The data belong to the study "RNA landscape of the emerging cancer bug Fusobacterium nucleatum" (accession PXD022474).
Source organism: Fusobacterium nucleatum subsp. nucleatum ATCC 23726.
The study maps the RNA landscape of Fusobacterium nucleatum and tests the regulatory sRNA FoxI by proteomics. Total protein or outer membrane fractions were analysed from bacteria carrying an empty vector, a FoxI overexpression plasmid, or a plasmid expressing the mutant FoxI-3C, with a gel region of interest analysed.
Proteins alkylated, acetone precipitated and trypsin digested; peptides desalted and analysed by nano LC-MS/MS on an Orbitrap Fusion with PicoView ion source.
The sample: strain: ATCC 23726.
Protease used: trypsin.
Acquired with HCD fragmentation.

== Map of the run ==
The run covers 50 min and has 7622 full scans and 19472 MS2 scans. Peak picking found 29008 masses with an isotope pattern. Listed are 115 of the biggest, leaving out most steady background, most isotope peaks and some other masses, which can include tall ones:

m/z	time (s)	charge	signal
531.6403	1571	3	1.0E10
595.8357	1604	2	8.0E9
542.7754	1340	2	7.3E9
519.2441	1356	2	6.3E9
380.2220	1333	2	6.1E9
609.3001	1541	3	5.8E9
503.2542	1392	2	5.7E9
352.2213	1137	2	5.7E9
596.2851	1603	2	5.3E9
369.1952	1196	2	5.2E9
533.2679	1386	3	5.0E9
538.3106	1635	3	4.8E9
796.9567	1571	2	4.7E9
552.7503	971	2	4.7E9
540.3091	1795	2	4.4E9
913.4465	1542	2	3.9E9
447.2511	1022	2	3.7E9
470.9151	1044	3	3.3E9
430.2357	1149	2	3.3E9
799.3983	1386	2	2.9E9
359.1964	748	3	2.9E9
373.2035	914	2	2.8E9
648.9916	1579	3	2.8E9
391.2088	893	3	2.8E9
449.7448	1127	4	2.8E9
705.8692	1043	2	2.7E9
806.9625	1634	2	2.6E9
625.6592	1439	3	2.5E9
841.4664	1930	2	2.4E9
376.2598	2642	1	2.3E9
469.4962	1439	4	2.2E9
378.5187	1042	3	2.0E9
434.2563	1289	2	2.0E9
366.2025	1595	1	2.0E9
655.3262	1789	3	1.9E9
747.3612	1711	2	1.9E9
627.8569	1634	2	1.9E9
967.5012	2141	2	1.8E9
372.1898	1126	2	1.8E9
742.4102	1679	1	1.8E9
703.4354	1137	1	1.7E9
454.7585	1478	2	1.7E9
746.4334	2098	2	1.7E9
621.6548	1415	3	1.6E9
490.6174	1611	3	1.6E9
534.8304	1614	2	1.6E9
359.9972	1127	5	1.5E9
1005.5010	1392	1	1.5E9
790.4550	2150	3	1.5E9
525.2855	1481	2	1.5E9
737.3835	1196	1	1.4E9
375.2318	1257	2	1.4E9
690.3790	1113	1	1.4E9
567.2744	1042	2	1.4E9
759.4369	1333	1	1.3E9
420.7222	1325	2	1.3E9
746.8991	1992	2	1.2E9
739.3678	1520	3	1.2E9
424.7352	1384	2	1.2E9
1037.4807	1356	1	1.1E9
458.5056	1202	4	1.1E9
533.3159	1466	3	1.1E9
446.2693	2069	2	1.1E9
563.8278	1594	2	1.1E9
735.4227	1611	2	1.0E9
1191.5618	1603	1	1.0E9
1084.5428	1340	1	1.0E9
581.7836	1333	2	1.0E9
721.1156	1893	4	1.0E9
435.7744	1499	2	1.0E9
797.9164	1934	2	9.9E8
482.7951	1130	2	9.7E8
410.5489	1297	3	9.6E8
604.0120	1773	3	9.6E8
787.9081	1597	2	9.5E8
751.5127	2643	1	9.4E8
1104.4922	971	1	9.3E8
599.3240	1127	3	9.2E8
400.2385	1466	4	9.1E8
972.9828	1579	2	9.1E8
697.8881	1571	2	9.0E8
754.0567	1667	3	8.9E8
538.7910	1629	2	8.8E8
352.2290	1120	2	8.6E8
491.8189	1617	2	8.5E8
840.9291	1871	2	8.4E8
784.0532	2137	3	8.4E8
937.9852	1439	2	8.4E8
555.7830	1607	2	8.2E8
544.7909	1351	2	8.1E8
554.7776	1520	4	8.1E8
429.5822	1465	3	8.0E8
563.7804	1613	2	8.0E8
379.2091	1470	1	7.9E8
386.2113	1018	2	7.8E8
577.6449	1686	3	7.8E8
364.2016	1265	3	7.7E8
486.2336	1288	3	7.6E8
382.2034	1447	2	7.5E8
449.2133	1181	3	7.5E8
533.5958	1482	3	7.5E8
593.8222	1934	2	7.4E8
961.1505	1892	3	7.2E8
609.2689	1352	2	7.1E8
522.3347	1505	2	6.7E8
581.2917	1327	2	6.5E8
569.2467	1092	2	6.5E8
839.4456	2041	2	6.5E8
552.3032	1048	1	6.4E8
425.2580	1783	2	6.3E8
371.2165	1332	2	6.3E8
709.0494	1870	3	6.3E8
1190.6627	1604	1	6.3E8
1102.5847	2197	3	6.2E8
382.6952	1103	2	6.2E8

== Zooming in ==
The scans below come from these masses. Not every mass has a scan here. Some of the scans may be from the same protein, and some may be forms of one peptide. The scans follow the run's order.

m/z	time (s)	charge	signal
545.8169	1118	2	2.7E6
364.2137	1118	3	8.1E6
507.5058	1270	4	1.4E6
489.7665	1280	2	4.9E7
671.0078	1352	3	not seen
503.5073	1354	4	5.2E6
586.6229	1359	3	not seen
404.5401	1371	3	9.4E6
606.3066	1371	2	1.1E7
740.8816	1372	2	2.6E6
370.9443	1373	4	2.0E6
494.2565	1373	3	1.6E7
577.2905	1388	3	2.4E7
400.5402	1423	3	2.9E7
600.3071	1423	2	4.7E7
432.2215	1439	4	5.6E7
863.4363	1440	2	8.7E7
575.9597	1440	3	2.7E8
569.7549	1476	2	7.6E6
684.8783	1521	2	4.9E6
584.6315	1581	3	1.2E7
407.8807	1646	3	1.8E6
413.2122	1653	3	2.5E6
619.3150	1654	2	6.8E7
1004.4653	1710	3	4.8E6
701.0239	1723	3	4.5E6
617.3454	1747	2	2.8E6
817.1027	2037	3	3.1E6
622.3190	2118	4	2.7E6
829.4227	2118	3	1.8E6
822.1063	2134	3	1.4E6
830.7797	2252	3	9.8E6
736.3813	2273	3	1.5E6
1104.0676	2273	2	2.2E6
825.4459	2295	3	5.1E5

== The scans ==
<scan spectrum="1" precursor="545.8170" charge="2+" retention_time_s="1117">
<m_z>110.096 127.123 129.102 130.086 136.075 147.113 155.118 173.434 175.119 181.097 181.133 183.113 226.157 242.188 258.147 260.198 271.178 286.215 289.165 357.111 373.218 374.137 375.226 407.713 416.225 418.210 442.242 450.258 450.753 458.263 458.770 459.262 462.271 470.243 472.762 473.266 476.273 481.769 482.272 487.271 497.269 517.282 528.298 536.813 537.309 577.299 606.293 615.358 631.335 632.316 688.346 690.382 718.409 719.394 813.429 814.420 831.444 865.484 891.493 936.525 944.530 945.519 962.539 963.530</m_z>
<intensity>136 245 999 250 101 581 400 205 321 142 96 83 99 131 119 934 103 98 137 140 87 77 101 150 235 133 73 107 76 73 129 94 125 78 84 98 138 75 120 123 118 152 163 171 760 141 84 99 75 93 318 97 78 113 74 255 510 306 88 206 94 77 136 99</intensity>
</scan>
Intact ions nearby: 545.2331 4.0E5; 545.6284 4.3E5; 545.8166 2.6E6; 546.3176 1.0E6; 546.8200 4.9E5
Peptide matches:
#1 (+26)-KAFNKTDLK, 0.85
#2 anything else, 0.15
Ions assigned: 147.11: y1, 260.20: y2, 375.23: y3, 476.27: y4, 718.41: y6, 865.48: y7, 936.53: y8, 155.12: b1, 226.16: b2, 373.22: b3, 487.27: b4, 615.36: b5, 831.44: b7, 416.23: b7^2, 944.53: b8, 472.76: b8^2, 129.10: y1-H2O, 130.09: y1-NH3, 242.19: y2-H2O, 458.26: y4-H2O, 470.24: b4-NH3, 813.43: b7-H2O, 814.42: b7-NH3, 407.71: b7-NH3^2, 127.12: a1, 536.81: prec-H2O^2, 537.31: prec-NH3^2, 473.27: b8^2+i

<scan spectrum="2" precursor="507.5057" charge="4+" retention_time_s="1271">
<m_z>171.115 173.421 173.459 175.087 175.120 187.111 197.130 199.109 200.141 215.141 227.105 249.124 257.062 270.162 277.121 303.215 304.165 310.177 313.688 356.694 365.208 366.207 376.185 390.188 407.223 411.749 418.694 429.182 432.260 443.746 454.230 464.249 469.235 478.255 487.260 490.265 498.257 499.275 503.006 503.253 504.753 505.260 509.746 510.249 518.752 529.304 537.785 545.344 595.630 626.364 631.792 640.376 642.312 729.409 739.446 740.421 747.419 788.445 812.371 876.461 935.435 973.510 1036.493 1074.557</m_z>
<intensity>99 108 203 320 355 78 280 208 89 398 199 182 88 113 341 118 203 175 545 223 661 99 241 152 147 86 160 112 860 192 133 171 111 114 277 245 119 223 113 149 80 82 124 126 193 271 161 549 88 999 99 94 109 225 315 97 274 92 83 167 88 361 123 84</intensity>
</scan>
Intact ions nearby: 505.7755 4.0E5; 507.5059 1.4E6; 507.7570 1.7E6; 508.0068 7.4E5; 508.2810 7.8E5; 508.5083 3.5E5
Peptide matches:
#1 ELC(cam)KEHGVTPEW(ox)IKER, 0.75
#2 anything else, 0.25
Ions assigned: 175.12: y1, 304.17: y2, 432.26: y3, 545.34: y4, 747.42: y5, 876.46: y6, 973.51: y7, 487.26: y7^2, 1074.56: y8, 537.79: y8^2, 595.63: y14^3, 729.41: y5-H2O, 365.21: y5-H2O^2, 478.26: y7-H2O^2, 418.69: b7-H2O^2, 935.44: b8-H2O, 1036.49: b9-H2O, 518.75: b9-H2O^2, 631.79: b11-H2O^2, 215.14: a2, 503.01: prec-H2O^4, 503.25: prec-NH3^4, 171.12: internal TP-CO, 199.11: internal TP, 227.11: internal PE, 429.18: internal PEW(ox)

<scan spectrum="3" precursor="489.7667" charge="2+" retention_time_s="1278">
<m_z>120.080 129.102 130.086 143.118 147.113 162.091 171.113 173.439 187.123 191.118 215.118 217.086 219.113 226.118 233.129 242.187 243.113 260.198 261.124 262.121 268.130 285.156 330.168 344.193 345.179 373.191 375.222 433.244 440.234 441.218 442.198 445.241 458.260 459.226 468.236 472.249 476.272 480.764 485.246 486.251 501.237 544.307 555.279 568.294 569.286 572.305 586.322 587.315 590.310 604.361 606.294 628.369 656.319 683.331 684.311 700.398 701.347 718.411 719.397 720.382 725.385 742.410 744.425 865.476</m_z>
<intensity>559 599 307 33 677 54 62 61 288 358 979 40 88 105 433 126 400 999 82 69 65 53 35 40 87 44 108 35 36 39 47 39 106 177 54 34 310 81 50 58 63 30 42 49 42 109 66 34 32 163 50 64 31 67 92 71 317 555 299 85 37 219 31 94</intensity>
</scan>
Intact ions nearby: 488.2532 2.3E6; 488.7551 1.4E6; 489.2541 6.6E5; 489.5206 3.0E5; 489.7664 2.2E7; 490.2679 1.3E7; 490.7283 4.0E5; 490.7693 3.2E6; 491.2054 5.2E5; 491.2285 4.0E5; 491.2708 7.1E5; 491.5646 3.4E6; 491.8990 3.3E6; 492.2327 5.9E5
Against scan 1, the neutral mass is about 112.10 Da lighter. Shared peaks include that scan's y1, y2, y3, y4, y6 and y7. Moved by the same mass: that scan's b3 to 261.12 (b2 here).
Peptide matches:
#1 (ac)-AFNKTDLK, 0.85
#2 anything else, 0.15
Ions assigned: 147.11: y1, 260.20: y2, 375.22: y3, 476.27: y4, 604.36: y5, 718.41: y6, 865.48: y7, 433.24: y7^2, 261.12: b2, 129.10: y1-H2O, 130.09: y1-NH3, 242.19: y2-H2O, 458.26: y4-H2O, 700.40: y6-H2O, 243.11: b2-H2O, 485.25: b4-H2O, 233.13: a2, 480.76: prec-H2O^2, 262.12: internal FN, 330.17: internal TDL, 344.19: internal NKT, 345.18: internal KTD, 120.08: F immonium

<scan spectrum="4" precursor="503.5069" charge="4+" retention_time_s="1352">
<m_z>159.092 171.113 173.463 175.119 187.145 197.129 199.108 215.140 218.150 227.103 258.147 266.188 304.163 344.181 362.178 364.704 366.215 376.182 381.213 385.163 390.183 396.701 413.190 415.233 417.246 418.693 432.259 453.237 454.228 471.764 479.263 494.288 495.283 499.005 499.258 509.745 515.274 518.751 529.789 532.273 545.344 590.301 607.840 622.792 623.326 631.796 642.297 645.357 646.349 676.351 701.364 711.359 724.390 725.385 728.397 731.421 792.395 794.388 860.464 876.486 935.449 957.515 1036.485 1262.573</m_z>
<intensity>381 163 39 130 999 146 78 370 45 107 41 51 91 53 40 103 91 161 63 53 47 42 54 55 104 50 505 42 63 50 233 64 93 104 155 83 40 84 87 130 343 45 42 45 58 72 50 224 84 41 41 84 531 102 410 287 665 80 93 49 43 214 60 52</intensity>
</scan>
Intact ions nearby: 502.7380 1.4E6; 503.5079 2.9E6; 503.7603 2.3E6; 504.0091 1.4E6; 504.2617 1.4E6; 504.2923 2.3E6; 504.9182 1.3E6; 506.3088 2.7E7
Peptide matches:
#1 ELC(cam)KEHGVTPEWIKER, 0.99
Ions assigned: 175.12: y1, 304.16: y2, 432.26: y3, 545.34: y4, 731.42: y5, 366.22: y5^2, 860.46: y6, 957.52: y7, 479.26: y7^2, 529.79: y8^2, 607.84: y10^2, 590.30: y14^3, 415.23: y3-NH3, 642.30: b5-H2O, 390.18: b6-H2O^2, 418.69: b7-H2O^2, 935.45: b8-H2O, 1036.49: b9-H2O, 518.75: b9-H2O^2, 1262.57: b11-H2O, 631.80: b11-H2O^2, 215.14: a2, 499.01: prec-H2O^4, 499.26: prec-NH3^4, 171.11: internal TP-CO, 199.11: internal TP, 227.10: internal PE, 258.15: internal KE, 159.09: W immonium

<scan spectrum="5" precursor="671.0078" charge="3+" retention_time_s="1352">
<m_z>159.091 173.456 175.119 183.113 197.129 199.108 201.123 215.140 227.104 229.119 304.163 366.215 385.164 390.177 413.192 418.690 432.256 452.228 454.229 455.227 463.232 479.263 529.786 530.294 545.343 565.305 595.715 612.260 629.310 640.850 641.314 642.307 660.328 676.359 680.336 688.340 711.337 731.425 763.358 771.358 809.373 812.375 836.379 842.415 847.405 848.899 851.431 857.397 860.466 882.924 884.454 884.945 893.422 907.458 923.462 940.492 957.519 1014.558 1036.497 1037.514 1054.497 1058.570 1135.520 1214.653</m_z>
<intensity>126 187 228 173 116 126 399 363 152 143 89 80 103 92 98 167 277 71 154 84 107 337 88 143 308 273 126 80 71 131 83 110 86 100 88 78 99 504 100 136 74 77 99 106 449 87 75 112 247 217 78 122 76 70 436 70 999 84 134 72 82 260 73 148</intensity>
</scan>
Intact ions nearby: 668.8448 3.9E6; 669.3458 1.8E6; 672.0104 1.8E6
Same neutral mass as scan 4, in a different charge state and at about the same time. Shared peaks include scan 4's y3, y4, y5, y5^2, y6, y7, y7^2 and y8^2.
Peptide matches:
#1 ELC(cam)KEHGVTPEWIKER, 0.99
Ions assigned: 175.12: y1, 304.16: y2, 432.26: y3, 545.34: y4, 731.43: y5, 366.22: y5^2, 860.47: y6, 957.52: y7, 479.26: y7^2, 1058.57: y8, 529.79: y8^2, 1214.65: y10, 676.36: y11^2, 884.95: y14^2, 1054.50: b9, 940.49: y7-NH3, 390.18: b6-H2O^2, 836.38: b7-H2O, 418.69: b7-H2O^2, 1036.50: b9-H2O, 215.14: a2, 183.11: internal VT-H2O, 199.11: internal TP, 201.12: internal VT, 227.10: internal PE, 452.23: internal KEHG, 159.09: W immonium

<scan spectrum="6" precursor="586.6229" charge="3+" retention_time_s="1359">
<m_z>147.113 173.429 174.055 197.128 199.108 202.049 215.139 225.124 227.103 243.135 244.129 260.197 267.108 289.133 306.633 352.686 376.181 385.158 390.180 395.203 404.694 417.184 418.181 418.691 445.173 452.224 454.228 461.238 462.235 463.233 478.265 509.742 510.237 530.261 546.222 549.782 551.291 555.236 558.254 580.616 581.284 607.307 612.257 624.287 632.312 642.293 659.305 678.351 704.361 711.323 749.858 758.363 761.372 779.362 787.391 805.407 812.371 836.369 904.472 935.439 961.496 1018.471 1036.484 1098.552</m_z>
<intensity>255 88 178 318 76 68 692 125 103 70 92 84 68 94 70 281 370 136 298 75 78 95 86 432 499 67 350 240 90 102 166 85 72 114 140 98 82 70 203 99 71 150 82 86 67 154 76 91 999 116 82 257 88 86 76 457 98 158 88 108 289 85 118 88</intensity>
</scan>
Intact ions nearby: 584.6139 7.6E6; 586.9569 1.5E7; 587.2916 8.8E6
Relative to scan 4, this peptide measures about 253.15 Da lighter. Shifted by that mass, divided by the ion's charge: that scan's y5 to 478.27 (y3 here), y6 to 607.31 (y4 here), y7 to 704.36 (y5 here), y7^2 to 352.69 (y5^2 here).
Peptide matches:
#1 ELC(cam)KEHGVTPEW(diox)IK, 0.90
Ions assigned: 147.11: y1, 260.20: y2, 478.27: y3, 607.31: y4, 704.36: y5, 352.69: y5^2, 805.41: y6, 904.47: y7, 961.50: y8, 1098.55: y9, 549.78: y9^2, 678.35: y11^2, 758.36: y12^2, 243.14: b2, 461.24: y3-NH3, 787.39: y6-H2O, 749.86: y12-NH3^2, 225.12: b2-H2O, 385.16: b3-H2O, 642.29: b5-H2O, 390.18: b6-H2O^2, 836.37: b7-H2O, 418.69: b7-H2O^2, 935.44: b8-H2O, 1036.48: b9-H2O, 215.14: a2, 580.62: prec-H2O^3, 199.11: internal TP, 227.10: internal PE, 267.11: internal EH, 289.13: internal C(cam)K, 395.20: internal KEH, 445.17: internal PEW(diox), 452.22: internal KEHG, 546.22: internal TPEW(diox), 555.24: internal C(cam)KEH, 558.25: internal PEW(diox)I

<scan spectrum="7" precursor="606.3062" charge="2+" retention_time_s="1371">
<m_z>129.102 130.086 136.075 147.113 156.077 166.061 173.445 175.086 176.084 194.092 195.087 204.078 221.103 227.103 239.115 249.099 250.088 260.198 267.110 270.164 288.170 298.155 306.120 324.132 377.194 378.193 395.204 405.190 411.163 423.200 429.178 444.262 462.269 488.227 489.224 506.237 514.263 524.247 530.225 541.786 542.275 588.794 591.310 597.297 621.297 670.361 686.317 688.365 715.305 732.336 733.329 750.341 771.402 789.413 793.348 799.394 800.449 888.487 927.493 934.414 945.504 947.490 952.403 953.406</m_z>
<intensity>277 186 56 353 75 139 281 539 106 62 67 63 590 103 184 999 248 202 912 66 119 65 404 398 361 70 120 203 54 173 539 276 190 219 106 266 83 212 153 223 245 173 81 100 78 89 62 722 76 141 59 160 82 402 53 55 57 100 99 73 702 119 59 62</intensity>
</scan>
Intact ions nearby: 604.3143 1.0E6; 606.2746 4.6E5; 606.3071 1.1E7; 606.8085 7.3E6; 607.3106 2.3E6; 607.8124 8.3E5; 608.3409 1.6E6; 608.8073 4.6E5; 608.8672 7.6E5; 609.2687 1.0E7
Peptide matches:
#1 EHGVTPEW(ox)IK, 0.90
Ions assigned: 147.11: y1, 260.20: y2, 462.27: y3, 591.31: y4, 688.37: y5, 789.41: y6, 395.20: y6^2, 888.49: y7, 945.50: y8, 541.79: y9^2, 267.11: b2, 324.13: b3, 423.20: b4, 524.25: b5, 621.30: b6, 750.34: b7, 952.40: b8, 129.10: y1-H2O, 130.09: y1-NH3, 444.26: y3-H2O, 670.36: y5-H2O, 771.40: y6-H2O, 927.49: y8-H2O, 249.10: b2-H2O, 306.12: b3-H2O, 405.19: b4-H2O, 506.24: b5-H2O, 732.34: b7-H2O, 934.41: b8-H2O, 239.12: a2, 597.30: prec-H2O^2, 195.09: internal HG, 227.10: internal PE, 411.16: internal PEW(ox)-H2O, 429.18: internal PEW(ox), 530.23: internal TPEW(ox), 953.41: b8+i

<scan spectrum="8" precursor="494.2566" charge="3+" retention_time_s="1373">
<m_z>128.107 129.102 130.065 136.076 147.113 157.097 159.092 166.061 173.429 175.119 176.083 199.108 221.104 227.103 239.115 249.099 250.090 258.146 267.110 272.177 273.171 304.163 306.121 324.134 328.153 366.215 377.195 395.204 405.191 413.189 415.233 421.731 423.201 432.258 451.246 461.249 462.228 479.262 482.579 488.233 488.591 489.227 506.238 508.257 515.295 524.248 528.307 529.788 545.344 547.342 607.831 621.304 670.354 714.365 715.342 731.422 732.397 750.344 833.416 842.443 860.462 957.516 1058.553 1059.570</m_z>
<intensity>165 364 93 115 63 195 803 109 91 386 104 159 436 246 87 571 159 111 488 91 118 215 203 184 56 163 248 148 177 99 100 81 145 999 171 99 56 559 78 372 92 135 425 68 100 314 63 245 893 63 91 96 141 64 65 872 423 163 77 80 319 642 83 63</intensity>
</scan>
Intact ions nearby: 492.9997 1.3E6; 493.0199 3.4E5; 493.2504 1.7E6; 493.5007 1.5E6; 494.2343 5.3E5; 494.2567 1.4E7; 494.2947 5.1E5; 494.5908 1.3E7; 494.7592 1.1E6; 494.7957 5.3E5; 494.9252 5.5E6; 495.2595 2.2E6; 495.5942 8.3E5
Compared with scan 4, this peptide measures about 530.25 Da lighter. The peaks in common include scan 4's y4, y5, y5^2, y6, y7, y7^2, y8^2 and y10^2.
Peptide matches:
#1 EHGVTPEWIKER, 0.99
Ions assigned: 175.12: y1, 304.16: y2, 432.26: y3, 545.34: y4, 273.17: y4^2, 731.42: y5, 366.22: y5^2, 860.46: y6, 957.52: y7, 479.26: y7^2, 529.79: y8^2, 607.83: y10^2, 451.25: y11^3, 267.11: b2, 324.13: b3, 423.20: b4, 524.25: b5, 621.30: b6, 750.34: b7, 415.23: y3-NH3, 421.73: y6-H2O^2, 249.10: b2-H2O, 306.12: b3-H2O, 405.19: b4-H2O, 506.24: b5-H2O, 239.12: a2, 395.20: a4, 129.10: internal GV-CO, 157.10: internal GV, 199.11: internal TP, 227.10: internal PE, 258.15: internal KE, 328.15: internal TPE, 159.09: W immonium

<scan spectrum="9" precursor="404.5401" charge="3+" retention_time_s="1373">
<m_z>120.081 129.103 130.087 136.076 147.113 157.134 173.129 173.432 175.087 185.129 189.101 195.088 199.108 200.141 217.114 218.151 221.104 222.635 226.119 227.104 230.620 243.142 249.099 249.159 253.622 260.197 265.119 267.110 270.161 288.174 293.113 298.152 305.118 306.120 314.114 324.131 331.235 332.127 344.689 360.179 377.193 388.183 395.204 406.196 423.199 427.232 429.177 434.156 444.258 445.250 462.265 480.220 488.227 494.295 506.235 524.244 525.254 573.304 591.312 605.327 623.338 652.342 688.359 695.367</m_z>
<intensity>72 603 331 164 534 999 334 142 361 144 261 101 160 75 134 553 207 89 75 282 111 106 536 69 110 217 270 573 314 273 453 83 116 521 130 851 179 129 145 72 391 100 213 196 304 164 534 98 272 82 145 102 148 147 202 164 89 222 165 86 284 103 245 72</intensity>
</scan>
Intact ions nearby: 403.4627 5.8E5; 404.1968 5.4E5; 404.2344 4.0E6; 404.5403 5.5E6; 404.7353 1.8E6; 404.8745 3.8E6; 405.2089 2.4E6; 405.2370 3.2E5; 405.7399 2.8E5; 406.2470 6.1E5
The same neutral mass as scan 7, at another charge and at about the same time. Recurring here: scan 7's b4, b5, y1, y2, y3, y4, y5 and y6^2.
Peptide matches:
#1 EHGVTPEW(ox)IK, 0.90
Ions assigned: 147.11: y1, 260.20: y2, 462.27: y3, 591.31: y4, 688.36: y5, 344.69: y5^2, 395.20: y6^2, 267.11: b2, 324.13: b3, 423.20: b4, 524.24: b5, 129.10: y1-H2O, 130.09: y1-NH3, 444.26: y3-H2O, 445.25: y3-NH3, 573.30: y4-H2O, 249.10: b2-H2O, 306.12: b3-H2O, 506.24: b5-H2O, 253.62: b5-H2O^2, 429.18: internal PEW(ox)

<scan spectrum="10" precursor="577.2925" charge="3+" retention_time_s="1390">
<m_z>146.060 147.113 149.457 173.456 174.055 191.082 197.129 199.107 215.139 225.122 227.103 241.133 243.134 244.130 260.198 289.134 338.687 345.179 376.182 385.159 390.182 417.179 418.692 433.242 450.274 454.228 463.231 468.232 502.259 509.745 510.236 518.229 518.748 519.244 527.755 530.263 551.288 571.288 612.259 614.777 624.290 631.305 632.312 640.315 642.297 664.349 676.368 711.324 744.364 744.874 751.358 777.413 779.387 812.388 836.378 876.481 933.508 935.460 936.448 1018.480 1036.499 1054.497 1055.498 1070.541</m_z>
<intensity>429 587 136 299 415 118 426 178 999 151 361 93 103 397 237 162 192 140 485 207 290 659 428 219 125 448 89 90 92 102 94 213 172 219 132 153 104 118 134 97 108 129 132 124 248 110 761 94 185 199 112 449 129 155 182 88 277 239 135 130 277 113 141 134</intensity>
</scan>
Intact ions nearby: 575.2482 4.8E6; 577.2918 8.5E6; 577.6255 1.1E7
Against scan 6, the neutral mass is about 27.99 Da lighter. Recurring here: that scan's b2, y1 and y2. Shifted by that mass, divided by the ion's charge: that scan's y3 to 450.27, y5 to 676.37, y5^2 to 338.69, y6 to 777.41, y7 to 876.48.
Peptide matches:
#1 ELC(cam)KEHGVTPEW(kyn)IK, 0.90
Ions assigned: 147.11: y1, 260.20: y2, 450.27: y3, 676.37: y5, 338.69: y5^2, 777.41: y6, 876.48: y7, 933.51: y8, 664.35: y11^2, 744.36: y12^2, 243.13: b2, 1054.50: b9, 527.76: b9^2, 433.24: y3-NH3, 225.12: b2-H2O, 385.16: b3-H2O, 642.30: b5-H2O, 390.18: b6-H2O^2, 836.38: b7-H2O, 418.69: b7-H2O^2, 468.23: b8-H2O^2, 1036.50: b9-H2O, 518.75: b9-H2O^2, 519.24: b9-NH3^2, 215.14: a2, 571.29: prec-H2O^3, 199.11: internal TP, 227.10: internal PE, 289.13: internal C(cam)K, 417.18: internal PEW(kyn), 530.26: internal PEW(kyn)I, 1055.50: b9+i

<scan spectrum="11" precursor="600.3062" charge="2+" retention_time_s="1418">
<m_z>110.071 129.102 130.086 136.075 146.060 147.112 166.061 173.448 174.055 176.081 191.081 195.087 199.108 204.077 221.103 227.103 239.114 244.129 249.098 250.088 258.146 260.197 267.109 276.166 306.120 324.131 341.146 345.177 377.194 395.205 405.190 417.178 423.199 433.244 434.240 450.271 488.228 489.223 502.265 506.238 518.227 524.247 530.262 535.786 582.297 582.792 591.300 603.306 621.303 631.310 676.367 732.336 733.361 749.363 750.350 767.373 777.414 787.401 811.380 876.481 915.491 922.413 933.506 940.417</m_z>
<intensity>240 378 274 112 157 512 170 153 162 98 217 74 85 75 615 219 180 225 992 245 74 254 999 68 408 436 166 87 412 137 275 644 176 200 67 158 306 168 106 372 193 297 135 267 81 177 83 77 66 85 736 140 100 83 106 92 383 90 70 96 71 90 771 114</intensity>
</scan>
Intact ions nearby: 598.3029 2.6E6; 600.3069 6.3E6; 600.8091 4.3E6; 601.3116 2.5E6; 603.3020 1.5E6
Against scan 10, this peptide measures about 530.26 Da lighter. The peaks in common include scan 10's y1, y2, y3, y5, y6, y7 and y8. Moved by the same mass: scan 10's b9 to 524.25 (b5 here).
Peptide matches:
#1 EHGVTPEW(kyn)IK, 0.90
Ions assigned: 147.11: y1, 260.20: y2, 450.27: y3, 676.37: y5, 777.41: y6, 876.48: y7, 933.51: y8, 535.79: y9^2, 267.11: b2, 324.13: b3, 423.20: b4, 524.25: b5, 621.30: b6, 750.35: b7, 940.42: b8, 129.10: y1-H2O, 130.09: y1-NH3, 433.24: y3-NH3, 915.49: y8-H2O, 249.10: b2-H2O, 306.12: b3-H2O, 405.19: b4-H2O, 506.24: b5-H2O, 732.34: b7-H2O, 922.41: b8-H2O, 239.11: a2, 395.21: a4, 591.30: prec-H2O^2, 195.09: internal HG, 199.11: internal TP, 227.10: internal PE, 258.15: internal GVT, 417.18: internal PEW(kyn), 518.23: internal TPEW(kyn), 530.26: internal PEW(kyn)I, 110.07: H immonium

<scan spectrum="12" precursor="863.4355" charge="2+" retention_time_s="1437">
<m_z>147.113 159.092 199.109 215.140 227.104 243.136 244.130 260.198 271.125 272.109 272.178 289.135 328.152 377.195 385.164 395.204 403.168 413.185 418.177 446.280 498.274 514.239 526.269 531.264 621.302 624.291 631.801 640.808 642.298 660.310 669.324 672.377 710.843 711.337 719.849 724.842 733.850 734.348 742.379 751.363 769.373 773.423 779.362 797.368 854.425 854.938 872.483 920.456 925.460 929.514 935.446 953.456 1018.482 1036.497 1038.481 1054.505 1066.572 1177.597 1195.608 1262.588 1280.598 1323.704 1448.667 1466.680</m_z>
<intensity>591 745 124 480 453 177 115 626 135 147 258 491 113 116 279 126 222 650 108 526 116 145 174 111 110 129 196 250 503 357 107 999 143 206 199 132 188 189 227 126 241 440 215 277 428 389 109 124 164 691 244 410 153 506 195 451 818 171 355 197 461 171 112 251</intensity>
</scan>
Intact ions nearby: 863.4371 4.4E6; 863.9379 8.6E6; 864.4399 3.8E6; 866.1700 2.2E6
Against scan 10, the neutral mass is about 4.00 Da lighter. Shared peaks include scan 10's b2, b9, y1 and y2. Moved by the same mass: that scan's y3 to 446.28, y5 to 672.38, y6 to 773.42, y7 to 872.48, y8 to 929.51.
Peptide matches:
#1 ELC(cam)KEHGVTPEWIK, 0.99
Ions assigned: 147.11: y1, 260.20: y2, 446.28: y3, 672.38: y5, 773.42: y6, 872.48: y7, 929.51: y8, 1066.57: y9, 1195.61: y10, 1323.70: y11, 742.38: y12^2, 243.14: b2, 403.17: b3, 531.26: b4, 660.31: b5, 797.37: b6, 953.46: b8, 1054.51: b9, 1280.60: b11, 640.81: b11^2, 1466.68: b12, 733.85: b12^2, 1177.60: y10-H2O, 514.24: b4-NH3, 642.30: b5-H2O, 779.36: b6-H2O, 935.45: b8-H2O, 1036.50: b9-H2O, 1262.59: b11-H2O, 631.80: b11-H2O^2, 1448.67: b12-H2O, 724.84: b12-H2O^2, 215.14: a2, 769.37: a6, 925.46: a8, 854.43: prec-H2O^2, 854.94: prec-NH3^2, 199.11: internal TP, 227.10: internal PE, 289.14: internal C(cam)K, 328.15: internal TPE, 377.20: internal KEH-H2O, 395.20: internal KEH, 413.19: internal PEW, 418.18: internal C(cam)KE, 526.27: internal PEWI, 159.09: W immonium, 734.35: b12^2+i

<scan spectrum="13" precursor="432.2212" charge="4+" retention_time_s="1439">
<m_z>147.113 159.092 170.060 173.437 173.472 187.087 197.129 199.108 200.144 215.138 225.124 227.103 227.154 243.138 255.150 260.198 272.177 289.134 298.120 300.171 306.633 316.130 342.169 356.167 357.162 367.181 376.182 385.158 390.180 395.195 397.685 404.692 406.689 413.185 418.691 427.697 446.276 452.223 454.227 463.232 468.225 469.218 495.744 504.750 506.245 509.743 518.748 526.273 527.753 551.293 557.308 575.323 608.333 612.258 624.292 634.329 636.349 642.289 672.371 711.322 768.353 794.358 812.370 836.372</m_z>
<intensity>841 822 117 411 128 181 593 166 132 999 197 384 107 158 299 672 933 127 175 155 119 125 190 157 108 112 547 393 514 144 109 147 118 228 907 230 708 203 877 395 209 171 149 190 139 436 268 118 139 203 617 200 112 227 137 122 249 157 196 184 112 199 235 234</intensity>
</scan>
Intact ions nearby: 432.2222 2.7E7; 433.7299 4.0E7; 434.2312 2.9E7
The same neutral mass as scan 12, at another charge and at about the same time. The peaks in common include scan 12's b2, y1, y2, y3 and y5.
Peptide matches:
#1 ELC(cam)KEHGVTPEWIK, 0.99
Ions assigned: 147.11: y1, 260.20: y2, 446.28: y3, 575.32: y4, 672.37: y5, 243.14: b2, 427.70: b7^2, 527.75: b9^2, 557.31: y4-H2O, 225.12: b2-H2O, 385.16: b3-H2O, 642.29: b5-H2O, 390.18: b6-H2O^2, 836.37: b7-H2O, 418.69: b7-H2O^2, 468.23: b8-H2O^2, 518.75: b9-H2O^2, 215.14: a2, 199.11: internal TP, 227.10: internal PE, 272.18: internal WI-CO, 289.13: internal C(cam)K, 298.12: internal EW-H2O, 300.17: internal WI, 316.13: internal EW, 413.19: internal PEW, 452.22: internal KEHG, 159.09: W immonium

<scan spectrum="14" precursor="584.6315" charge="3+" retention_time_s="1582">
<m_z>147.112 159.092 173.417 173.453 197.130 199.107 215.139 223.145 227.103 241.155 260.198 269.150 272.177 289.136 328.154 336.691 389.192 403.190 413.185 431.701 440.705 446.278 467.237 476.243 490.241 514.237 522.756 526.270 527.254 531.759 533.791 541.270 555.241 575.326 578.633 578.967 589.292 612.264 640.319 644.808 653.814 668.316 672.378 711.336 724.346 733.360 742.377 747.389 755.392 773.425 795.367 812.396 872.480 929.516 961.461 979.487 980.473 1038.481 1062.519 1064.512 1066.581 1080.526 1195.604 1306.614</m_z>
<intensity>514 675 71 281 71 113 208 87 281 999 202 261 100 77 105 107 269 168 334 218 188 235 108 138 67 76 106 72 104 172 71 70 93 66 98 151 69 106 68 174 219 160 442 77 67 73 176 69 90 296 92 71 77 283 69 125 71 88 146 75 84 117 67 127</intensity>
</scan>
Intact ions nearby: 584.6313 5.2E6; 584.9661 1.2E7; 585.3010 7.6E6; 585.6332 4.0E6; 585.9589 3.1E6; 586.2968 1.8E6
Compared with scan 12, this peptide measures about 26.02 Da heavier. Recurring here: scan 12's y3, y5, y6, y7, y8, y9, y10 and y12^2. Shifted by that mass, divided by the ion's charge: that scan's b2 to 269.15, b8 to 979.49, b9 to 1080.53, b11 to 1306.61, b11^2 to 653.81.
Peptide matches:
#1 (+26)-ELC(cam)KEHGVTPEWIK, 0.85
#2 anything else, 0.15
Ions assigned: 147.11: y1, 260.20: y2, 446.28: y3, 575.33: y4, 672.38: y5, 336.69: y5^2, 773.43: y6, 872.48: y7, 929.52: y8, 1066.58: y9, 533.79: y9^2, 1195.60: y10, 742.38: y12^2, 269.15: b2, 440.71: b7^2, 979.49: b8, 490.24: b8^2, 1080.53: b9, 589.29: b10^2, 1306.61: b11, 653.81: b11^2, 733.36: y12-H2O^2, 668.32: b5-H2O, 403.19: b6-H2O^2, 431.70: b7-H2O^2, 961.46: b8-H2O, 1062.52: b9-H2O, 531.76: b9-H2O^2, 644.81: b11-H2O^2, 241.16: a2, 578.63: prec-H2O^3, 578.97: prec-NH3^3, 199.11: internal TP, 227.10: internal PE, 289.14: internal C(cam)K, 328.15: internal TPE, 413.19: internal PEW, 514.24: internal TPEW, 526.27: internal PEWI, 555.24: internal C(cam)KEH, 159.09: W immonium

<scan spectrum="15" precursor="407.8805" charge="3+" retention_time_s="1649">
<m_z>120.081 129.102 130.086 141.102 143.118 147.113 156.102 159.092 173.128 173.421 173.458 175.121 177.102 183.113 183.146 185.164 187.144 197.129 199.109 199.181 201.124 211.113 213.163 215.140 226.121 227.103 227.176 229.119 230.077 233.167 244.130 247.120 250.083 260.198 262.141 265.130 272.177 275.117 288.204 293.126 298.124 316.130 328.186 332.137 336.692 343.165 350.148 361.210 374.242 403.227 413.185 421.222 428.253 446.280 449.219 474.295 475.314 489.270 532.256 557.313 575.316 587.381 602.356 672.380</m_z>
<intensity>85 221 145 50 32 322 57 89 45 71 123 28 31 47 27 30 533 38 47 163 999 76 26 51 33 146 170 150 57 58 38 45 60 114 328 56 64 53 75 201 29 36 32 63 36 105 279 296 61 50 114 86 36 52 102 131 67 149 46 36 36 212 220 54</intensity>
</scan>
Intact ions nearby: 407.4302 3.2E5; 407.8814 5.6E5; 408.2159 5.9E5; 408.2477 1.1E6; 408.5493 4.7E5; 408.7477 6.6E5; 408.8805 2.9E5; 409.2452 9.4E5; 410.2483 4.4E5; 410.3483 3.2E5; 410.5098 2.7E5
Relative to scan 14, this peptide measures about 530.25 Da lighter. Recurring here: that scan's y1, y2, y3, y4, y5 and y5^2.
Peptide matches:
#1 (+26)-EHGVTPEWIK, 0.85
#2 anything else, 0.15
Ions assigned: 147.11: y1, 260.20: y2, 446.28: y3, 575.32: y4, 672.38: y5, 336.69: y5^2, 293.13: b2, 350.15: b3, 449.22: b4, 129.10: y1-H2O, 130.09: y1-NH3, 557.31: y4-H2O, 275.12: b2-H2O, 332.14: b3-H2O, 532.26: b5-H2O, 265.13: a2, 421.22: a4, 413.19: internal PEW, 159.09: W immonium

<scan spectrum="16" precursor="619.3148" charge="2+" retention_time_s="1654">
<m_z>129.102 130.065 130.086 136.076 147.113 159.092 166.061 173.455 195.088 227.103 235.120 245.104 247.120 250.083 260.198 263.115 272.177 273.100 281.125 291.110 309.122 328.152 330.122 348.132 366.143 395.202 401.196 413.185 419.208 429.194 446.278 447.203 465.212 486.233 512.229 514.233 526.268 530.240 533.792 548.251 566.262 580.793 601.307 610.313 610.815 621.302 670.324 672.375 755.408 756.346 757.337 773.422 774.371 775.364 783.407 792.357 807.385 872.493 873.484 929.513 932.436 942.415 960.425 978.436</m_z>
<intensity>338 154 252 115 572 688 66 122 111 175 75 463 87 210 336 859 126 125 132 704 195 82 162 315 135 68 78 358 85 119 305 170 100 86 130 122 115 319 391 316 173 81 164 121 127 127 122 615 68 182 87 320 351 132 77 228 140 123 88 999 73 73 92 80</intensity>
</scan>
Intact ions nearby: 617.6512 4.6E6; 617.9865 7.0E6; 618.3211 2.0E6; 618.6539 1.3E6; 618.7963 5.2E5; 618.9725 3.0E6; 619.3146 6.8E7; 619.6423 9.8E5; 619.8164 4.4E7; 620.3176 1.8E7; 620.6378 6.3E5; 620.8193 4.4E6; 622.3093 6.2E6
Relative to scan 15, this peptide measures about 16.00 Da heavier. Recurring here: that scan's y1, y2, y3 and y5. Moved by the same mass: scan 15's b2 to 309.12, b3 to 366.14, b4 to 465.21.
Peptide matches:
#1 (ac)-EHGVTPEWIK, 0.85
#2 anything else, 0.15
Ions assigned: 147.11: y1, 260.20: y2, 446.28: y3, 672.38: y5, 773.42: y6, 872.49: y7, 929.51: y8, 533.79: y9^2, 309.12: b2, 366.14: b3, 465.21: b4, 566.26: b5, 792.36: b7, 978.44: b8, 129.10: y1-H2O, 130.09: y1-NH3, 755.41: y6-H2O, 291.11: b2-H2O, 348.13: b3-H2O, 447.20: b4-H2O, 548.25: b5-H2O, 960.43: b8-H2O, 281.13: a2, 610.31: prec-H2O^2, 195.09: internal HG, 227.10: internal PE, 328.15: internal TPE, 413.19: internal PEW, 514.23: internal TPEW, 526.27: internal PEWI, 159.09: W immonium, 610.82: prec-H2O^2+i

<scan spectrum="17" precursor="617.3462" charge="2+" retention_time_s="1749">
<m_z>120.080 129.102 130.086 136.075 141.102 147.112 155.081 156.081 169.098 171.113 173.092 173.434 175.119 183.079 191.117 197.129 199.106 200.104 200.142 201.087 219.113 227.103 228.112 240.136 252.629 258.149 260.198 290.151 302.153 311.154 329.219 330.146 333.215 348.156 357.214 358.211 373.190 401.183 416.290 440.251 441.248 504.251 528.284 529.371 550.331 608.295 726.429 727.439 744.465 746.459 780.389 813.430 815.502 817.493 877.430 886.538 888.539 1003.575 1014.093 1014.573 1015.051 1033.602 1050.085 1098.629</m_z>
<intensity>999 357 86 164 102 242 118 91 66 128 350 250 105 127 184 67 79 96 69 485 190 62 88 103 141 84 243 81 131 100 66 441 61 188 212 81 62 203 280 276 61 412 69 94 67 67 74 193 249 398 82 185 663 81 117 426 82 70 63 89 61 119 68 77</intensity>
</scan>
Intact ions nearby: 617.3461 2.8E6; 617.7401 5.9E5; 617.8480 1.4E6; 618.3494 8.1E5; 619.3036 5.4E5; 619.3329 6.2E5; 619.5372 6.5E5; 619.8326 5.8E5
Peptide matches:
#1 EAFAAQSLGVIK, 0.99
Ions assigned: 147.11: y1, 260.20: y2, 416.29: y4, 529.37: y5, 744.47: y7, 815.50: y8, 886.54: y9, 1033.60: y10, 201.09: b2, 348.16: b3, 129.10: y1-H2O, 130.09: y1-NH3, 727.44: y7-NH3, 183.08: b2-H2O, 330.15: b3-H2O, 401.18: b4-H2O, 173.09: a2, 171.11: internal LG, 191.12: internal AF-CO, 200.10: internal AQ, 219.11: internal AF, 290.15: internal AFA, 357.21: internal SLGV, 120.08: F immonium

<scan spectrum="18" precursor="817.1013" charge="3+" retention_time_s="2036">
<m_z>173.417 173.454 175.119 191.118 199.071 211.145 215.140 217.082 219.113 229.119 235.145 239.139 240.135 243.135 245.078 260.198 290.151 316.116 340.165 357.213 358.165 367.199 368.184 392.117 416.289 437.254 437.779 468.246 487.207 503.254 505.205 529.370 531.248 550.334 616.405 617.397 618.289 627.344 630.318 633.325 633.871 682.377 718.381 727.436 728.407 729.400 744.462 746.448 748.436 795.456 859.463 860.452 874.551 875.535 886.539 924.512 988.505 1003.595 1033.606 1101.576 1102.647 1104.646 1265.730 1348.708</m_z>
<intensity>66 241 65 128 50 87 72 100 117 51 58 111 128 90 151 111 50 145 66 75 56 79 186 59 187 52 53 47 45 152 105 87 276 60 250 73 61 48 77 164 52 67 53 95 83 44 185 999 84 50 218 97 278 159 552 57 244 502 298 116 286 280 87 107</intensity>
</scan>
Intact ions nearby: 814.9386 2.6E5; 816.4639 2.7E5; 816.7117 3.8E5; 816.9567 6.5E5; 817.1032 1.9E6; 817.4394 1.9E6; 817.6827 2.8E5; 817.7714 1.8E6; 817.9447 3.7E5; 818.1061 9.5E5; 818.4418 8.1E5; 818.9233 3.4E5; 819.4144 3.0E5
Peptide matches:
#1 LKDM(ox)ELIELNEAFAAQSLGVIK via the M+1 peak, 0.90
Ions assigned: 260.20: y2, 416.29: y4, 529.37: y5, 616.41: y6, 744.46: y7, 886.54: y9, 1033.61: y10, 1104.65: y11, 357.21: b3, 859.46: b7, 988.51: b8, 727.44: y7-NH3, 682.38: b6-CH4SO, 924.51: b8-CH4SO, 290.15: internal AFA, 392.12: internal DM(ox)E, 503.25: internal M(ox)ELI

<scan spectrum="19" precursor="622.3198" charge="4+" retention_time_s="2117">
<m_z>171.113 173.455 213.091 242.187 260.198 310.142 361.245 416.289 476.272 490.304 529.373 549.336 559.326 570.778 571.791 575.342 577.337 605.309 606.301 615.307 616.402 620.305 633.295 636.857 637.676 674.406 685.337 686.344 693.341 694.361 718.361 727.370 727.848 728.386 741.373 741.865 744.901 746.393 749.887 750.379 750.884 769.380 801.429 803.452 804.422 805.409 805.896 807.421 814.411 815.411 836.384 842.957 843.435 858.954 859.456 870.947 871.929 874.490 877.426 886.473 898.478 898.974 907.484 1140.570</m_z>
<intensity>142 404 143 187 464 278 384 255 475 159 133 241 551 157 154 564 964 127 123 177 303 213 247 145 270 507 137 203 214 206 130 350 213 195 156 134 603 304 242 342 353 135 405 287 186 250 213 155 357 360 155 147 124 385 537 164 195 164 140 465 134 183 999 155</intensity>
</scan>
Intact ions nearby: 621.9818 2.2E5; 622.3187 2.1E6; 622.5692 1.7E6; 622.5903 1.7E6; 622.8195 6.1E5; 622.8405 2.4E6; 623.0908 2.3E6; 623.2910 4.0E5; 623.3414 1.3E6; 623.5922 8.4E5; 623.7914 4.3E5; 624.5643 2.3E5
Against scan 17, this peptide measures about 1252.57 Da heavier. Recurring here: scan 17's y2, y4 and y5.
Peptide matches:
#1 LKDM(ox)ELIELNEAFAAQSLGVIK with a calcium ion in place of two protons (+37.947 Da) (unlocalised), 0.90
Ions assigned: 260.20: y2, 416.29: y4, 529.37: y5, 616.40: y6, 693.34: y13^2, 749.89: y14^2, 814.41: y15^2, 870.95: y16^2, 242.19: b2, 633.30: b5, 859.46: b7, 836.38: b14^2, 741.37: y14-NH3^2, 805.41: y15-H2O^2, 805.90: y15-NH3^2

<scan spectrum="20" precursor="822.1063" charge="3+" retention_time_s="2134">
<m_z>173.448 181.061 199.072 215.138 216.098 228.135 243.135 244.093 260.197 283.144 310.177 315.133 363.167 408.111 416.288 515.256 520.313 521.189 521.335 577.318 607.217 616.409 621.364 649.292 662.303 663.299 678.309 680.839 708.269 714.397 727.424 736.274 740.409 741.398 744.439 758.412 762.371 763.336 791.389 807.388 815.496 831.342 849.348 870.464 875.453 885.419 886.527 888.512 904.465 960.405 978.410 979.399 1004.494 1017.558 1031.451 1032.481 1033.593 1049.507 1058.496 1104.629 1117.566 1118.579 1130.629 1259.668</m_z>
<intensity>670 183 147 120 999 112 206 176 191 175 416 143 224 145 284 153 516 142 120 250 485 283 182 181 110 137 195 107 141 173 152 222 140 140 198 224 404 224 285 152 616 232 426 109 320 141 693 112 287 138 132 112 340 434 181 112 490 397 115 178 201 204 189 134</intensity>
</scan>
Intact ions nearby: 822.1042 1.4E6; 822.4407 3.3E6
Relative to scan 17, this peptide measures about 1230.62 Da heavier. Shared peaks include that scan's y2, y4, y8, y9 and y10.
Peptide matches:
#1 LKDM(diox)ELIELNEAFAAQSLGVIK, 0.85
#2 anything else, 0.15
Ions assigned: 260.20: y2, 416.29: y4, 616.41: y6, 815.50: y8, 886.53: y9, 1033.59: y10, 1104.63: y11, 649.29: b5, 762.37: b6, 875.45: b7, 1004.49: b8, 1117.57: b9, 680.84: b11^2, 727.42: y7-NH3, 521.19: internal DM(diox)EL, 1118.58: b9+i

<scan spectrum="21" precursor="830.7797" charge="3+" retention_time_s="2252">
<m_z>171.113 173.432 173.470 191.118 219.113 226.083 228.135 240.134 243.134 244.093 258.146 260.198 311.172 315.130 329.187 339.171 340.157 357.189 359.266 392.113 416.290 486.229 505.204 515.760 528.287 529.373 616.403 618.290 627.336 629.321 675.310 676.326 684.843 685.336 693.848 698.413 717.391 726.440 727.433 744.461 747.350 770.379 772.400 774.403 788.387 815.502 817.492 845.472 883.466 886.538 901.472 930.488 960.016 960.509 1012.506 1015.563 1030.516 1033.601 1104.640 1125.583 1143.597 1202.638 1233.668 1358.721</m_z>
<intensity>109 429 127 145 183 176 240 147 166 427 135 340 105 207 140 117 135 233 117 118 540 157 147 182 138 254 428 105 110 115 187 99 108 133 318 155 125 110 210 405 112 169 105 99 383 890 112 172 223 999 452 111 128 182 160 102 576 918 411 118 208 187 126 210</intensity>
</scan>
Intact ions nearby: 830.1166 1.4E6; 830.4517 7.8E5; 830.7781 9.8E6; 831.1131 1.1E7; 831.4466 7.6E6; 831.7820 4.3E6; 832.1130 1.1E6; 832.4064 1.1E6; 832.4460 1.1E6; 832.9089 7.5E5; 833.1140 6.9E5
Against scan 19, this peptide measures about 4.07 Da heavier. Shared peaks include scan 19's y2, y4, y5 and y6.
Peptide matches:
#1 (ac)-LKDM(ox)ELIELNEAFAAQSLGVIK, 0.75
#2 anything else, 0.25
Ions assigned: 260.20: y2, 359.27: y3, 416.29: y4, 529.37: y5, 616.40: y6, 744.46: y7, 815.50: y8, 886.54: y9, 1033.60: y10, 1104.64: y11, 675.31: b5, 788.39: b6, 901.47: b7, 1030.52: b8, 515.76: b8^2, 1143.60: b9, 629.32: b10^2, 693.85: b11^2, 727.43: y7-NH3, 770.38: b6-H2O, 883.47: b7-H2O, 1012.51: b8-H2O, 1125.58: b9-H2O, 684.84: b11-H2O^2, 685.34: b11-NH3^2, 171.11: internal LG, 191.12: internal AF-CO, 219.11: internal AF, 226.08: internal NE-H2O, 228.14: internal LN, 240.13: internal SLG-H2O, 243.13: internal EL, 244.09: internal NE, 258.15: internal SLG, 315.13: internal NEA, 392.11: internal DM(ox)E

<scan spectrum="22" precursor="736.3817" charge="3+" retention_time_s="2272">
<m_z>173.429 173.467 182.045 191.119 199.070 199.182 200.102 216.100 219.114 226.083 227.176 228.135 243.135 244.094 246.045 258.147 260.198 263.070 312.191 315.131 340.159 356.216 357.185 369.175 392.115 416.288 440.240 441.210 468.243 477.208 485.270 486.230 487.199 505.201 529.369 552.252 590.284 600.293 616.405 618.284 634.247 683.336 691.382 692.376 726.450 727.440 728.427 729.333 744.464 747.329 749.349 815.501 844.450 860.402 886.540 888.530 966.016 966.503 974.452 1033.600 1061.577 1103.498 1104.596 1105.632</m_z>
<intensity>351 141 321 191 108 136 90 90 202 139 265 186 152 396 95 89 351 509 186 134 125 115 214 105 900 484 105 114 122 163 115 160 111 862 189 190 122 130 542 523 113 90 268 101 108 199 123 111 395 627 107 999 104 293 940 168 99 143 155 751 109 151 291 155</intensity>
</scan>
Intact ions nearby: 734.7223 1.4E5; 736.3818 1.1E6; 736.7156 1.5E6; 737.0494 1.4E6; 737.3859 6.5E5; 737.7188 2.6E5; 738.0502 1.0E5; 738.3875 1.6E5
Relative to scan 19, this peptide measures about 279.13 Da lighter. Recurring here: scan 19's y2, y4, y5 and y6.
Peptide matches:
#1 DM(ox)ELIELNEAFAAQSLGVIK, 0.99
Ions assigned: 260.20: y2, 416.29: y4, 529.37: y5, 616.41: y6, 744.46: y7, 815.50: y8, 886.54: y9, 1033.60: y10, 263.07: b2, 392.12: b3, 505.20: b4, 618.28: b5, 747.33: b6, 860.40: b7, 974.45: b8, 1103.50: b9, 726.45: y7-H2O, 727.44: y7-NH3, 199.07: b2-CH4SO, 590.28: a5, 191.12: internal AF-CO, 199.18: internal LI-CO, 200.10: internal AQ, 216.10: internal QS, 219.11: internal AF, 226.08: internal NE-H2O, 227.18: internal LI, 228.14: internal LN, 243.14: internal EL, 244.09: internal NE, 258.15: internal SLG, 315.13: internal NEA

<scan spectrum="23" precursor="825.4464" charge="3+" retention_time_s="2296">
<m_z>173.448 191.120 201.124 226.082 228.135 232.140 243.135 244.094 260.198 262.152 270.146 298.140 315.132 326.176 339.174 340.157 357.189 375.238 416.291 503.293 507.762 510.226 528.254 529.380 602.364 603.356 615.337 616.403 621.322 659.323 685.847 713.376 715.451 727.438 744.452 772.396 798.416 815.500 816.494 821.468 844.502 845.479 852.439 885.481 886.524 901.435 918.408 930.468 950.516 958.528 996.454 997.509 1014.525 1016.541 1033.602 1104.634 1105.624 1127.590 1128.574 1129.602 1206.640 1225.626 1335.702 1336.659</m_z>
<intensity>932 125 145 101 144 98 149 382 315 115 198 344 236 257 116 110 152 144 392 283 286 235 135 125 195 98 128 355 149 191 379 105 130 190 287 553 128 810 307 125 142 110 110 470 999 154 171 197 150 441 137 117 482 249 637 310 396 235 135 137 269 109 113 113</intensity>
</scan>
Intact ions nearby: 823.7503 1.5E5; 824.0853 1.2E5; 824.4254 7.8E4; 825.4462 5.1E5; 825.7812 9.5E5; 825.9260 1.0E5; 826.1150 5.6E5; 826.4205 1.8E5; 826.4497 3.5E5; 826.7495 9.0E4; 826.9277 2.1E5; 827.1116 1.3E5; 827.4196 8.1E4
Relative to scan 19, this peptide measures about 11.93 Da lighter. The peaks in common include scan 19's y2, y4, y5 and y6.
Peptide matches:
#1 (+26)-LKDM(ox)ELIELNEAFAAQSLGVIK, 0.65
#2 anything else, 0.35
Ions assigned: 260.20: y2, 416.29: y4, 529.38: y5, 616.40: y6, 744.45: y7, 815.50: y8, 886.52: y9, 1033.60: y10, 1104.63: y11, 772.40: b6, 885.48: b7, 1014.53: b8, 507.76: b8^2, 1127.59: b9, 621.32: b10^2, 685.85: b11^2, 727.44: y7-NH3, 950.52: b8-CH4SO, 997.51: b8-NH3, 201.12: internal SL, 226.08: internal NE-H2O, 228.14: internal LN, 243.14: internal EL, 244.09: internal NE, 315.13: internal NEA

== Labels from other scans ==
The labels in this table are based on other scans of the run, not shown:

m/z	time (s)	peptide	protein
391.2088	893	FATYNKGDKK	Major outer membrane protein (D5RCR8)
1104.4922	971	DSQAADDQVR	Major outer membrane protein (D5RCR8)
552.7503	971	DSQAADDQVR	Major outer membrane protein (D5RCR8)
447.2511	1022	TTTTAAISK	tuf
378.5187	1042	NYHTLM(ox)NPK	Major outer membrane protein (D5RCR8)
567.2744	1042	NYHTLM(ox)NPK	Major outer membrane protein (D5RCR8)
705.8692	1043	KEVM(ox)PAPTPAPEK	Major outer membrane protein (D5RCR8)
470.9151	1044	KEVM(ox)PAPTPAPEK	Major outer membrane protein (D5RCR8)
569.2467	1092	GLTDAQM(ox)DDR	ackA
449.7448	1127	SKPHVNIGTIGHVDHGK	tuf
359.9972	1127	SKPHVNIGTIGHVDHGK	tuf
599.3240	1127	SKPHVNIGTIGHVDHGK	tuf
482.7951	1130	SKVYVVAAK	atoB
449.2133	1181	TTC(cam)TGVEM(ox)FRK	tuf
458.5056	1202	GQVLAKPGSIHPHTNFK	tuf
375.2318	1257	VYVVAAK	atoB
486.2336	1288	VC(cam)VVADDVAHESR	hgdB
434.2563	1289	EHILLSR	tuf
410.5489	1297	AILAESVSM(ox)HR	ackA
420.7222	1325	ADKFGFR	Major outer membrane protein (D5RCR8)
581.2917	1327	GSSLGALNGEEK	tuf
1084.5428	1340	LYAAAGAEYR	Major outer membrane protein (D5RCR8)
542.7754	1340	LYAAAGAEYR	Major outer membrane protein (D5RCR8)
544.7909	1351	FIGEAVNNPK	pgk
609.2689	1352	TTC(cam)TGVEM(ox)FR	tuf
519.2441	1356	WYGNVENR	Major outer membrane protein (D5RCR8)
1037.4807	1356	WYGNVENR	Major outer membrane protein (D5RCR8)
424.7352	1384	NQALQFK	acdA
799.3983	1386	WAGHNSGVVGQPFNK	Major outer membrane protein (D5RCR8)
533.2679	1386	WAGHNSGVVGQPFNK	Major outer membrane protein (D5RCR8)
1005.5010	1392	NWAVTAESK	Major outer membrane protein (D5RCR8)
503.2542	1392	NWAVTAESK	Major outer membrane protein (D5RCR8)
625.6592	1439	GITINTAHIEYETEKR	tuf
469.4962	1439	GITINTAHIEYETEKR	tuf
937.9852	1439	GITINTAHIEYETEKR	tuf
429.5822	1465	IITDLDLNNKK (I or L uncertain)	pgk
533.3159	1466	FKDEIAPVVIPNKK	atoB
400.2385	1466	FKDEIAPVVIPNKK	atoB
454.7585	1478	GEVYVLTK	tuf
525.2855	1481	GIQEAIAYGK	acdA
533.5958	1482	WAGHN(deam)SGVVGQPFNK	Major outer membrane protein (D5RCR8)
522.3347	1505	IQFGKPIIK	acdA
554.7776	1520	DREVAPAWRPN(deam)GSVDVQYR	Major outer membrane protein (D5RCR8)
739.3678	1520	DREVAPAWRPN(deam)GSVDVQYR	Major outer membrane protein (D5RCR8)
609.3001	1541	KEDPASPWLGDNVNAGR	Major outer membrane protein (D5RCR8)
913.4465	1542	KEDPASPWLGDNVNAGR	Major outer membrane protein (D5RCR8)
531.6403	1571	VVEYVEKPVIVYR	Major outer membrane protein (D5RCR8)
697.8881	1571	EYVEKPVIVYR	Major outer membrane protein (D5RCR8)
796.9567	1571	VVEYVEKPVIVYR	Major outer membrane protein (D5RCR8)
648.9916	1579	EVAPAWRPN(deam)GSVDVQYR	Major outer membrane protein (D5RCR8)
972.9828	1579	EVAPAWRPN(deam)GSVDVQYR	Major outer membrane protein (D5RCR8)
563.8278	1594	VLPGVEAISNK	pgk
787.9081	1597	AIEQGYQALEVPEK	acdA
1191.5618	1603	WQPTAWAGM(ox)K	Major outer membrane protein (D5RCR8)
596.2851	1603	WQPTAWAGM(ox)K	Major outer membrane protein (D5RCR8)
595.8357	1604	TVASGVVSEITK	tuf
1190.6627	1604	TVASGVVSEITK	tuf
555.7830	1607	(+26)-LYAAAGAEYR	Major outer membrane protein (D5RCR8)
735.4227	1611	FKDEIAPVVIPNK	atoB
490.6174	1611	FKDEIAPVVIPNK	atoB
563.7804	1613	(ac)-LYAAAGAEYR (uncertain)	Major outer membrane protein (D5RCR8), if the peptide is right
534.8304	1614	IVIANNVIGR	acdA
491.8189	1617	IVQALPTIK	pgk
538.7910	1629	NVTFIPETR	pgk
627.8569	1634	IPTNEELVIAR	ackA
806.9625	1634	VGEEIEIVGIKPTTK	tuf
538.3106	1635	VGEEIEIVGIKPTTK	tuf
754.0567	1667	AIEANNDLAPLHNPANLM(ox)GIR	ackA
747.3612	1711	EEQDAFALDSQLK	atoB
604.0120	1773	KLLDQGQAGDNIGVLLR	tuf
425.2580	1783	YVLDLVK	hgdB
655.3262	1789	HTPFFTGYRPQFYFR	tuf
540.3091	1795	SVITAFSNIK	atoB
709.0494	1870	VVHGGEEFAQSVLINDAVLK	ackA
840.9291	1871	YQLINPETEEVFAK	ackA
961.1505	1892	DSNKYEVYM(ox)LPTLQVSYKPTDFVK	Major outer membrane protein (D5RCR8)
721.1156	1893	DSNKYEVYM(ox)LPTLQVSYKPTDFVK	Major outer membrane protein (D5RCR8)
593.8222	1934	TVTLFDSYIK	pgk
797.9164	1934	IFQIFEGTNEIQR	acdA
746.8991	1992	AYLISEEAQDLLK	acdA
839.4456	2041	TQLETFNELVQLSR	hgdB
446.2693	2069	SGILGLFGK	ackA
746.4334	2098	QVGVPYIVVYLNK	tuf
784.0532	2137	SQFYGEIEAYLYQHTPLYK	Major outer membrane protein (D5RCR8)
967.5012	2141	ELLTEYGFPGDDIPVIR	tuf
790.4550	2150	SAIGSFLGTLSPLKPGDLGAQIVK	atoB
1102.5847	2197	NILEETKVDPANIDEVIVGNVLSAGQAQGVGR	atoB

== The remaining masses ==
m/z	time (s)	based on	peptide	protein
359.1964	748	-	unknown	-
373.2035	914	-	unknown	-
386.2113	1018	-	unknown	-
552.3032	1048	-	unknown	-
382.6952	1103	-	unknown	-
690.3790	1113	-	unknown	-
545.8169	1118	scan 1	(+26)-KAFNKTDLK	atoB
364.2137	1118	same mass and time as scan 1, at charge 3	(+26)-KAFNKTDLK	atoB
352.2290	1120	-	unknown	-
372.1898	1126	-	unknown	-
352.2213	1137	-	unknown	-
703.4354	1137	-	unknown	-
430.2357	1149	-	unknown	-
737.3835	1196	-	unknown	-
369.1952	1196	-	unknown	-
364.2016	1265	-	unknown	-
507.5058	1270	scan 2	ELC(cam)KEHGVTPEW(ox)IKER (uncertain)	atoB, if the peptide is right
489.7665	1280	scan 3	(ac)-AFNKTDLK	atoB
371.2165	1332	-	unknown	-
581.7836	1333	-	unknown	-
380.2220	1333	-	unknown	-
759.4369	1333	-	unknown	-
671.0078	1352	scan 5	ELC(cam)KEHGVTPEWIKER	atoB
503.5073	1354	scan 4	ELC(cam)KEHGVTPEWIKER	atoB
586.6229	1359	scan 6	ELC(cam)KEHGVTPEW(diox)IK	atoB
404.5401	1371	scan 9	EHGVTPEW(ox)IK	atoB
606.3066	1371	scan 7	EHGVTPEW(ox)IK	atoB
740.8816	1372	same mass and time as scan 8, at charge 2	EHGVTPEWIKER	atoB
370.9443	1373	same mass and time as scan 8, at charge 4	EHGVTPEWIKER	atoB
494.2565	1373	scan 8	EHGVTPEWIKER	atoB
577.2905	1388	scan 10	ELC(cam)KEHGVTPEW(kyn)IK	atoB
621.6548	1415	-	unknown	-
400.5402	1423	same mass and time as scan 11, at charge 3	EHGVTPEW(kyn)IK	atoB
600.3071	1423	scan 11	EHGVTPEW(kyn)IK	atoB
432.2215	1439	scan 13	ELC(cam)KEHGVTPEWIK	atoB
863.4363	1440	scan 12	ELC(cam)KEHGVTPEWIK	atoB
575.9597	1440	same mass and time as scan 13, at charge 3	ELC(cam)KEHGVTPEWIK	atoB
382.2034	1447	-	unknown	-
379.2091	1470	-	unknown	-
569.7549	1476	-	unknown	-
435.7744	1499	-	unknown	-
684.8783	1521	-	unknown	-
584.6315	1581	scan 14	(+26)-ELC(cam)KEHGVTPEWIK	atoB
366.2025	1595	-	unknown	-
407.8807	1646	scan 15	(+26)-EHGVTPEWIK	atoB
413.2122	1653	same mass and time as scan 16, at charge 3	(ac)-EHGVTPEWIK	atoB
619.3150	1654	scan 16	(ac)-EHGVTPEWIK	atoB
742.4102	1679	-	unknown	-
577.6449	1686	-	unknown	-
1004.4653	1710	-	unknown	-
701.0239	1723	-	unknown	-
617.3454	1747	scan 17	EAFAAQSLGVIK	atoB
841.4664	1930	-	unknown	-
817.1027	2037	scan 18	LKDM(ox)ELIELNEAFAAQSLGVIK via the M+1 peak	atoB
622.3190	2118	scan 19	LKDM(ox)ELIELNEAFAAQSLGVIK and a calcium ion in place of two protons (+37.947 Da), position not fixed by the fragments	atoB
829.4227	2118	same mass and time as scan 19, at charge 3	LKDM(ox)ELIELNEAFAAQSLGVIK with a calcium ion in place of two protons (+37.947 Da); the site is not settled	atoB
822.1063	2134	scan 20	LKDM(diox)ELIELNEAFAAQSLGVIK	atoB
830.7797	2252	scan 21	(ac)-LKDM(ox)ELIELNEAFAAQSLGVIK (uncertain)	atoB, if the peptide is right
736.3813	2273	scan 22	DM(ox)ELIELNEAFAAQSLGVIK	atoB
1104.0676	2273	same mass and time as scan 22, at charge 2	DM(ox)ELIELNEAFAAQSLGVIK	atoB
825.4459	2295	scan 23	(+26)-LKDM(ox)ELIELNEAFAAQSLGVIK (uncertain)	atoB, if the peptide is right
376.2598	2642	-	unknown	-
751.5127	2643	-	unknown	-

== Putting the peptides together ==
- Scans 1, 3, 4, 5, 6, 7, 8, 9, 10, 11, 12, 13, 14, 15, 16, 17, 18, 19, 20 and 22: 9 peptides of Acetyl-CoA C-acetyltransferase (atoB, D5RE94). These scans cover residues 299-345 of its 402 residues. Scans 2, 21 and 23 may belong here too.